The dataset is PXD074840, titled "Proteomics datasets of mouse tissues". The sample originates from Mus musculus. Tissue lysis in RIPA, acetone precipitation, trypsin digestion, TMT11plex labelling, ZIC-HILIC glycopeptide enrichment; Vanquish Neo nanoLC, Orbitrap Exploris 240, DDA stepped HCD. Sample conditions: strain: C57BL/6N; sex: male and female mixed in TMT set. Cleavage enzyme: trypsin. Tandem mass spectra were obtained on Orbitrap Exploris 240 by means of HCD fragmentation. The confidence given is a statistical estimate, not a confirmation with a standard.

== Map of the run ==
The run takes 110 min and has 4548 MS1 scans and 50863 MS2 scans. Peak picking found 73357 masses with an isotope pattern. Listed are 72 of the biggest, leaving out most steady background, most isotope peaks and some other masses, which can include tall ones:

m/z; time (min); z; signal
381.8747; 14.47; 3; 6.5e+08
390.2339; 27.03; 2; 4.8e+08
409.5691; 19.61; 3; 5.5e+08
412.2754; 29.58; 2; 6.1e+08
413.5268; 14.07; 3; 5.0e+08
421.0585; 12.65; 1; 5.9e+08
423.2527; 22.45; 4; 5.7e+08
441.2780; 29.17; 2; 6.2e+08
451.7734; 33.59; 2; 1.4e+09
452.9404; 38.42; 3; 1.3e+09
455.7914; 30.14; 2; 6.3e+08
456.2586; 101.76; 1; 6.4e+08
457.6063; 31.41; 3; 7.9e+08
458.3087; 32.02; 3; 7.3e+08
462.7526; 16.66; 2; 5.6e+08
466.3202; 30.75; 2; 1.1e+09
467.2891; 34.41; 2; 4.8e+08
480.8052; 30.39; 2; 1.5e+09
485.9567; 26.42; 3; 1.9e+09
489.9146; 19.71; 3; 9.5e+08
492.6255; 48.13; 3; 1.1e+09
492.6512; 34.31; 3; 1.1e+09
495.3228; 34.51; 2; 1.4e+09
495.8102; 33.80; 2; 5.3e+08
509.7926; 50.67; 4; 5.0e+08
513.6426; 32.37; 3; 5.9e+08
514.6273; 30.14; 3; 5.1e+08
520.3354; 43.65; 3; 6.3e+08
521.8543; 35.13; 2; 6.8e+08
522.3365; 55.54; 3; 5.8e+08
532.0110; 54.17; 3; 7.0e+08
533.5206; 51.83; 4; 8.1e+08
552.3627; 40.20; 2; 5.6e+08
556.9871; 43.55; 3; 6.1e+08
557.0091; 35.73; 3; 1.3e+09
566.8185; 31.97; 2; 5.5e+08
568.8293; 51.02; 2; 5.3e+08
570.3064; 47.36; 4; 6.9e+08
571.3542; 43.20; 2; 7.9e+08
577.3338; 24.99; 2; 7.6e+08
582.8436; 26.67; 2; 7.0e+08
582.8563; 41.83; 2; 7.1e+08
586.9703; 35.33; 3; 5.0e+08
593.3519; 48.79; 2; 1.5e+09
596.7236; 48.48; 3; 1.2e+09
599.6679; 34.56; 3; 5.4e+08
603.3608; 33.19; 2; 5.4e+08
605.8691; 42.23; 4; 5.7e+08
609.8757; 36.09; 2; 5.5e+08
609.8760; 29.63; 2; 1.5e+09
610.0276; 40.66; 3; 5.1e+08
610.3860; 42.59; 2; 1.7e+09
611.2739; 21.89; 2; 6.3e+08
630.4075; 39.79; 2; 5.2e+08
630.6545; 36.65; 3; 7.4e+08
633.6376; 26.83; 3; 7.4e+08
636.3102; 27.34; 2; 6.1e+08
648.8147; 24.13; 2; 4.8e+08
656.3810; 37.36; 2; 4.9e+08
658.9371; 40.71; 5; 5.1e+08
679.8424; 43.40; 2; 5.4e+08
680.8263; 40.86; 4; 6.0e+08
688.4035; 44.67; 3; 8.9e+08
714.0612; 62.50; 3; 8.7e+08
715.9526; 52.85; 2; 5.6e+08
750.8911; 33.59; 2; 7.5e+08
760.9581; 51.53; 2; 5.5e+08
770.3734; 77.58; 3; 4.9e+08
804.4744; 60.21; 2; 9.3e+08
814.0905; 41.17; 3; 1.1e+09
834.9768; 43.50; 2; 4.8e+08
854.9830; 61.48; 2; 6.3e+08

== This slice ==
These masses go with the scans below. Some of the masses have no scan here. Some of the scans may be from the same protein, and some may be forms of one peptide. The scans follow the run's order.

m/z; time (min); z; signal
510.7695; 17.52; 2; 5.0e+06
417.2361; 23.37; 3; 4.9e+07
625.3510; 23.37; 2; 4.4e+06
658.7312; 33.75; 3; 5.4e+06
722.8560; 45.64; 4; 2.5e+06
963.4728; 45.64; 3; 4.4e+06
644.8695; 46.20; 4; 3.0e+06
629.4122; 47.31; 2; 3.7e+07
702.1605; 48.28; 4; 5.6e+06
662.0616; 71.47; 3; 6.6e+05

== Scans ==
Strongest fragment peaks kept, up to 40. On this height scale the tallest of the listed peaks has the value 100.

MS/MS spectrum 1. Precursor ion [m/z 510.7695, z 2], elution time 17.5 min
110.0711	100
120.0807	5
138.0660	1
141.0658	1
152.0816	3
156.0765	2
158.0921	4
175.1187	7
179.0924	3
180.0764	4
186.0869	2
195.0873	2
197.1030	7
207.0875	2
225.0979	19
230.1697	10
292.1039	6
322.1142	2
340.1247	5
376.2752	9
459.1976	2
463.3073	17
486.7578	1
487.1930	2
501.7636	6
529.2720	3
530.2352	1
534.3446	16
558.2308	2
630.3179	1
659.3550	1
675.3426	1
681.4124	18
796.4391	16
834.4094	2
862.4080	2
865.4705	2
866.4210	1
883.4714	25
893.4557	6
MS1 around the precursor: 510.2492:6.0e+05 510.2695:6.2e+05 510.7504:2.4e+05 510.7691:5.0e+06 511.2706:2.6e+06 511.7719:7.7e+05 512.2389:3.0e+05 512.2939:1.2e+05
Explained peaks: 376.2752 -> y1 +K[TMT6plex], 463.3073 -> y2 +S, 534.3446 -> y3 +A, 681.4124 -> y4 +F, 796.4391 -> y5 +D, 883.4714 -> y6 +S, 225.0979 -> b2 +HS, 340.1247 -> b3 +D, 487.1930 -> b4 +F, 558.2308 -> b5 +A, 207.0875 -> b2-18, 322.1142 -> b3-18, 197.1030 -> a2, 459.1976 -> a4, 530.2352 -> a5, 501.7636 -> p-18^2+, 110.0711 -> immonium H, 120.0807 -> immonium F, 230.1697 -> cleaved tag
Putative peptide: HSDFASK[TMT6plex]
Probability correct: 99%

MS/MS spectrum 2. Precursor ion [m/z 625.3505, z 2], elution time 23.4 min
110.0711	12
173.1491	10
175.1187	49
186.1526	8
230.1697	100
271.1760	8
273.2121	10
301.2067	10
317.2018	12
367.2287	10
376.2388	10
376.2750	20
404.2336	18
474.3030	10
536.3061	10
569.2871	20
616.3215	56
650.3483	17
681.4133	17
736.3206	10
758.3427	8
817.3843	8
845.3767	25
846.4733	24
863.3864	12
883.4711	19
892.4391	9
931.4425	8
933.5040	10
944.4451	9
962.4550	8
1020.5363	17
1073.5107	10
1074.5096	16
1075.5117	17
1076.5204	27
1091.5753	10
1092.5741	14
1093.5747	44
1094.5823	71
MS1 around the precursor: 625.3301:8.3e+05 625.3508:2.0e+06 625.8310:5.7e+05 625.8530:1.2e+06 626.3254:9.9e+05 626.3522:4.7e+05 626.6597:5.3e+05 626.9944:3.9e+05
Relative to scan 1, this peptide measures about 229.16 Da heavier. Shared peaks include that scan's y1, y4 and y6. Moved by the same mass: scan 1's b3 to 569.2871.
Explained peaks: 376.2750 -> y1 +K[TMT6plex], 681.4133 -> y4 +FAS, 883.4711 -> y6 +SD, 367.2287 -> b1 +[TMT6plex]-H, 569.2871 -> b3 +SD, 110.0711 -> immonium H, 230.1697 -> cleaved tag
Putative peptide: [TMT6plex]-HSDFASK[TMT6plex]
Probability correct: 90%

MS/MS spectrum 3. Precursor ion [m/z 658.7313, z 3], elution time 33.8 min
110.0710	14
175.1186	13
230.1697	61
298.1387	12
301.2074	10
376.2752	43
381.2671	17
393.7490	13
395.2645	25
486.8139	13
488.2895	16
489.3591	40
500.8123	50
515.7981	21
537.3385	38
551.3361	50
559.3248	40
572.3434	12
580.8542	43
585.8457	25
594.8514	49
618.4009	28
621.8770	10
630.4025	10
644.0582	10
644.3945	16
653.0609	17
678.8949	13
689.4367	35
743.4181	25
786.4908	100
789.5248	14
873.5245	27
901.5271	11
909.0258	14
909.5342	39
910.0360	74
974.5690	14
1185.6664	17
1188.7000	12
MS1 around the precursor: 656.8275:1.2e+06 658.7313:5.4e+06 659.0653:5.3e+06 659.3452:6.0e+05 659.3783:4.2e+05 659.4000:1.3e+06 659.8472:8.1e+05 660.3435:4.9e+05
Explained peaks: 376.2752 -> y1 +K[TMT6plex], 489.3591 -> y2 +L, 618.4009 -> y3 +E, 689.4367 -> y4 +A, 786.4908 -> y5 +P, 393.7490 -> y5^2+, 873.5245 -> y6 +S, 974.5690 -> y7 +T, 1185.6664 -> y9 +PN, 789.5248 -> b3 +[TMT6plex]-TK[TMT6plex]T, 395.2645 -> b3^2+, 500.8123 -> b5^2+ +PN, 551.3361 -> b6^2+ +T, 1188.7000 -> b7 +S, 594.8514 -> b7^2+, 678.8949 -> b9^2+ +PA, 743.4181 -> b10^2+ +E, 585.8457 -> b7-18^2+, 653.0609 -> p-17^3+, 298.1387 -> int PAE, 230.1697 -> cleaved tag
Putative peptide: [TMT6plex]-TK[TMT6plex]TPNTSPAELK[TMT6plex]
Probability correct: 99%

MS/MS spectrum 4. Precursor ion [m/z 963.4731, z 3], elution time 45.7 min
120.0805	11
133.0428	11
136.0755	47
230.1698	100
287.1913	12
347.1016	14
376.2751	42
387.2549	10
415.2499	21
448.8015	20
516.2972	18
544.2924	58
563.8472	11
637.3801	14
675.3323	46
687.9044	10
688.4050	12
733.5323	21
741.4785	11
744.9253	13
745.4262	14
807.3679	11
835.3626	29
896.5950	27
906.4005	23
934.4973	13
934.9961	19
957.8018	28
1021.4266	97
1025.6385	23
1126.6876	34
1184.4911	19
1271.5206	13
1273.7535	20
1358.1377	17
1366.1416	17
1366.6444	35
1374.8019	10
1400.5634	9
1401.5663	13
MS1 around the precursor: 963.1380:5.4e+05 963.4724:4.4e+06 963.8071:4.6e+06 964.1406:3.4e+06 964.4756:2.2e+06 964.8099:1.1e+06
Explained peaks: 376.2751 -> y1 +K[TMT6plex], 733.5323 -> y2 +K[TMT6plex], 896.5950 -> y3 +Y, 448.8015 -> y3^2+, 1025.6385 -> y4 +E, 1126.6876 -> y5 +T, 563.8472 -> y5^2+, 1273.7535 -> y6 +F, 637.3801 -> y6^2+, 1374.8019 -> y7 +T, 687.9044 -> y7^2+, 744.9253 -> y8^2+ +N, 934.4973 -> y11^2+ +YSE, 287.1913 -> b1 +[TMT6plex]-G, 415.2499 -> b2 +Q, 544.2924 -> b3 +E, 675.3323 -> b4 +M, 835.3626 -> b5 +C[Carbamidomethyl], 906.4005 -> b6 +A, 1021.4266 -> b7 +D, 1184.4911 -> b8 +Y, 1271.5206 -> b9 +S, 1400.5634 -> b10 +E, 387.2549 -> a2, 516.2972 -> a3, 807.3679 -> a5, 957.8018 -> p-17^3+, 347.1016 -> int C[Carbamidomethyl]AD, 120.0805 -> immonium F, 133.0428 -> immonium C(cam), 136.0755 -> immonium Y, 230.1698 -> cleaved tag, 688.4050 -> y7^2+ 13C, 745.4262 -> y8^2+ 13C, 934.9961 -> y11^2+ 13C, 1401.5663 -> b10 13C
Putative peptide: [TMT6plex]-GQEMC[Carbamidomethyl]ADYSENTFTEYK[TMT6plex]K[TMT6plex]
Probability correct: 99%

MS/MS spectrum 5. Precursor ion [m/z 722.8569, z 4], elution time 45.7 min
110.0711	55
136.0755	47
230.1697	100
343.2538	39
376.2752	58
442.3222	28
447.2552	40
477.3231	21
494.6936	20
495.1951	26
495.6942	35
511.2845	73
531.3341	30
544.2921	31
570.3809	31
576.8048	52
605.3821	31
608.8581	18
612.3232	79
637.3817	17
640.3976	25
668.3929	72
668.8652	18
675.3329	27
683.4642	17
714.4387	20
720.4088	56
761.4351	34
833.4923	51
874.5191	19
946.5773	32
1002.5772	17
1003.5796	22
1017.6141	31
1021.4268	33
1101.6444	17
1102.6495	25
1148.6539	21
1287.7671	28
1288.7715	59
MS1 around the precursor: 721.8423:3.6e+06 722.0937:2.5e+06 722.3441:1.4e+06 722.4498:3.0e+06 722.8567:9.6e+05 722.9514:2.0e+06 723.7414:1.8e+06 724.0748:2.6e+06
The same neutral mass as scan 4, at another charge and at about the same time. Shared peaks include that scan's b3, b4, b7, y1 and y6^2+.
Explained peaks: 376.2752 -> y1 +K[TMT6plex], 637.3817 -> y6^2+, 544.2921 -> b3 +[TMT6plex]-GQE, 675.3329 -> b4 +M, 1021.4268 -> b7 +C[Carbamidomethyl]AD, 136.0755 -> immonium Y, 230.1697 -> cleaved tag
Putative peptide: [TMT6plex]-GQEMC[Carbamidomethyl]ADYSENTFTEYK[TMT6plex]K[TMT6plex]
Probability correct: 90%
Apparently also in the isolation window: [TMT6plex]-TLSHPQQMALLDQTK[TMT6plex] (3+, m/z 723.74): 477.3231 -> y2, 531.3341 -> b3, 605.3821 -> y3, 668.3929 -> b4, 720.4088 -> y4, 833.4923 -> y5, 946.5773 -> y6, 1017.6141 -> y7, 1148.6539 -> y8

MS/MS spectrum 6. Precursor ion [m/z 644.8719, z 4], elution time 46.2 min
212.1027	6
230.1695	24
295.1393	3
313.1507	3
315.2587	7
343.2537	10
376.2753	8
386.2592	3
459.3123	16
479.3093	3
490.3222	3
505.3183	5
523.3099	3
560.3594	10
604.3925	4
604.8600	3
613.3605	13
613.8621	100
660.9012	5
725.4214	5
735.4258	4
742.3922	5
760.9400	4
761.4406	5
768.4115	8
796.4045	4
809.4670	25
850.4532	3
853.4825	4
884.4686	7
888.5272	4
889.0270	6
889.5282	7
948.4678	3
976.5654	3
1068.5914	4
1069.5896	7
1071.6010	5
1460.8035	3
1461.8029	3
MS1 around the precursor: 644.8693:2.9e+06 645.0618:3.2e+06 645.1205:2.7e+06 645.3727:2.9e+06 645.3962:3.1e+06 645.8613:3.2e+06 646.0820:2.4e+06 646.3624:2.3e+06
Explained peaks: 376.2753 -> y1 +K[TMT6plex], 505.3183 -> y2 +E, 735.4258 -> y4 +MV, 850.4532 -> y5 +D, 660.9012 -> y7^2+ +LK[TMT6plex], 725.4214 -> y8^2+ +E, 760.9400 -> y9^2+ +A, 809.4670 -> y10^2+ +P, 459.3123 -> b2 +TK[TMT6plex], 560.3594 -> b3 +T, 295.1393 -> int TPN-18, 313.1507 -> int TPN, 230.1695 -> cleaved tag, 761.4406 -> y9^2+ 13C
Putative peptide: TK[TMT6plex]TPNTSPAELK[TMT6plex]DMVEK[TMT6plex]
Probability correct: 99%

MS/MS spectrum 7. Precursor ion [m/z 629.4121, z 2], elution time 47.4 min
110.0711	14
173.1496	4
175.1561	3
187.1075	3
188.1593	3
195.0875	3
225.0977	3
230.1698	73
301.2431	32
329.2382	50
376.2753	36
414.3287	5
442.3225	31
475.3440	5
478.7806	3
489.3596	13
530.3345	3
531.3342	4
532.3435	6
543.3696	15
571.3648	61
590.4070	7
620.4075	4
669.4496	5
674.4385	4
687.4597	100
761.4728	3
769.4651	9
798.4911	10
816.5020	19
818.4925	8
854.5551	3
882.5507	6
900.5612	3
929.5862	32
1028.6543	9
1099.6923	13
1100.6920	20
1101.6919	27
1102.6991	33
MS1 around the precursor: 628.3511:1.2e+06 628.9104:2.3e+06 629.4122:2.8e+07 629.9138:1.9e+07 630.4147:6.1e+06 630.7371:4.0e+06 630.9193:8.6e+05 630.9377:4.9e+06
Explained peaks: 376.2753 -> y1 +K[TMT6plex], 489.3596 -> y2 +L, 590.4070 -> y3 +T, 687.4597 -> y4 +P, 816.5020 -> y5 +E, 929.5862 -> y6 +L, 329.2382 -> b1 +[TMT6plex]-V, 442.3225 -> b2 +L, 571.3648 -> b3 +E, 769.4651 -> b5 +PT, 882.5507 -> b6 +L, 669.4496 -> y4-18, 798.4911 -> y5-18, 301.2431 -> a1, 414.3287 -> a2, 543.3696 -> a3, 854.5551 -> a6, 620.4075 -> p-18^2+, 230.1698 -> cleaved tag
Putative peptide: [TMT6plex]-VLEPTLK[TMT6plex]
Probability correct: 99%

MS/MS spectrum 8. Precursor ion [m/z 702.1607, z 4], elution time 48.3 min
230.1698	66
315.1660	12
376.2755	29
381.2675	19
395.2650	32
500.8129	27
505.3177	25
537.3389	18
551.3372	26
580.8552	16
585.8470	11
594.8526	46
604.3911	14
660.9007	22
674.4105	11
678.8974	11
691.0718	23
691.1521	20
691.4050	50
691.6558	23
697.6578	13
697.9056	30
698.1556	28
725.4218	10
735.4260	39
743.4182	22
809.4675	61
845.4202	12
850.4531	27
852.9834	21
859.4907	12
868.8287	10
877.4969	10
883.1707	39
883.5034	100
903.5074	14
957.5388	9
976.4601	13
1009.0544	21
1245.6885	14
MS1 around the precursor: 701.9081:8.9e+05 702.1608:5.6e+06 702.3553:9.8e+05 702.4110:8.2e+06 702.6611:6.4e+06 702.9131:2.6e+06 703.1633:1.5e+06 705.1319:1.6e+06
Relative to scan 6, the neutral mass is about 229.16 Da heavier. Recurring here: that scan's y1, y2, y4, y5, y7^2+, y8^2+ and y10^2+.
Explained peaks: 376.2755 -> y1 +K[TMT6plex], 505.3177 -> y2 +E, 604.3911 -> y3 +V, 735.4260 -> y4 +M, 850.4531 -> y5 +D, 660.9007 -> y7^2+ +LK[TMT6plex], 725.4218 -> y8^2+ +E, 809.4675 -> y10^2+ +PA, 852.9834 -> y11^2+ +S, 903.5074 -> y12^2+ +T, 1009.0544 -> y14^2+ +PN, 395.2650 -> b3^2+ +[TMT6plex]-TK[TMT6plex]T, 500.8129 -> b5^2+ +PN, 551.3372 -> b6^2+ +T, 594.8526 -> b7^2+ +S, 678.8974 -> b9^2+ +PA, 743.4182 -> b10^2+ +E, 691.0718 -> b13^3+ +LK[TMT6plex]D, 585.8470 -> b7-18^2+, 697.6578 -> p-18^4+, 697.9056 -> p-17^4+, 883.5034 -> int PAELK[TMT6plex]D, 230.1698 -> cleaved tag, 691.4050 -> b13^3+ 13C, 698.1556 -> p-17^4+ 13C
Putative peptide: [TMT6plex]-TK[TMT6plex]TPNTSPAELK[TMT6plex]DMVEK[TMT6plex]
Probability correct: 99%

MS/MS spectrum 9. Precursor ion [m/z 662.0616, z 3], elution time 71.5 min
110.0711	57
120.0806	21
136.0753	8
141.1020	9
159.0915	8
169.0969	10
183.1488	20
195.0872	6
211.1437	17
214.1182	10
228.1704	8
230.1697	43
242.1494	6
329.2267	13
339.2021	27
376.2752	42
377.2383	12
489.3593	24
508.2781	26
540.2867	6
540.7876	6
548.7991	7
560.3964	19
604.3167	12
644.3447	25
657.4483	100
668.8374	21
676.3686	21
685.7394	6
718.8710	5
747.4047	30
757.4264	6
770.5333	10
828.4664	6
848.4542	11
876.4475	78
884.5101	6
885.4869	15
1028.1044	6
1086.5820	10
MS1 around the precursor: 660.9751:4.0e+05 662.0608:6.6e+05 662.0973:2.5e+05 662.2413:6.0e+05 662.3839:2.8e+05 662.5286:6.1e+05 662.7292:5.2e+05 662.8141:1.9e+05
Explained peaks: 376.2752 -> y1 +K[TMT6plex], 489.3593 -> y2 +I, 560.3964 -> y3 +A, 657.4483 -> y4 +P, 329.2267 -> y4^2+, 770.5333 -> y5 +L, 377.2383 -> b1 +[TMT6plex]-F, 508.2781 -> b2 +M, 676.3686 -> b4 +PA, 747.4047 -> b5 +A, 876.4475 -> b6 +E, 1086.5820 -> b8 +PL, 848.4542 -> a6, 141.1020 -> int PA-28, 169.0969 -> int PA, 183.1488 -> int PL-28, 211.1437 -> int PL, 242.1494 -> int LQ, 339.2021 -> int PLQ, 120.0806 -> immonium F, 230.1697 -> cleaved tag
Putative peptide: [TMT6plex]-FMPAAEPLQLPAIK[TMT6plex]
Probability correct: 99%

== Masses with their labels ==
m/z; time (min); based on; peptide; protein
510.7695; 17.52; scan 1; HSDFASK[TMT6plex]; Gc
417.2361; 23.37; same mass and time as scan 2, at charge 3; [TMT6plex]-HSDFASK[TMT6plex]; Gc
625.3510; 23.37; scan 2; [TMT6plex]-HSDFASK[TMT6plex]; Gc
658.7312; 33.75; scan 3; [TMT6plex]-TK[TMT6plex]TPNTSPAELK[TMT6plex]; Gc
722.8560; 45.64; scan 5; [TMT6plex]-GQEMC[Carbamidomethyl]ADYSENTFTEYK[TMT6plex]K[TMT6plex]; Gc
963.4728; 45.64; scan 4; [TMT6plex]-GQEMC[Carbamidomethyl]ADYSENTFTEYK[TMT6plex]K[TMT6plex]; Gc
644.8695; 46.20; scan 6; TK[TMT6plex]TPNTSPAELK[TMT6plex]DMVEK[TMT6plex]; Gc
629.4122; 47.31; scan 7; [TMT6plex]-VLEPTLK[TMT6plex]; Gc
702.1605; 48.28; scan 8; [TMT6plex]-TK[TMT6plex]TPNTSPAELK[TMT6plex]DMVEK[TMT6plex]; Gc
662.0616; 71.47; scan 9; [TMT6plex]-FMPAAEPLQLPAIK[TMT6plex]; Gc

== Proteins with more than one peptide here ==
- Scans 1, 2, 3, 4, 5, 6, 7, 8 and 9: 6 peptides of Vitamin D-binding protein (Gc, P21614). These scans cover residues 314-327, 364-370, 403-420 and 428-451 of its 476 residues.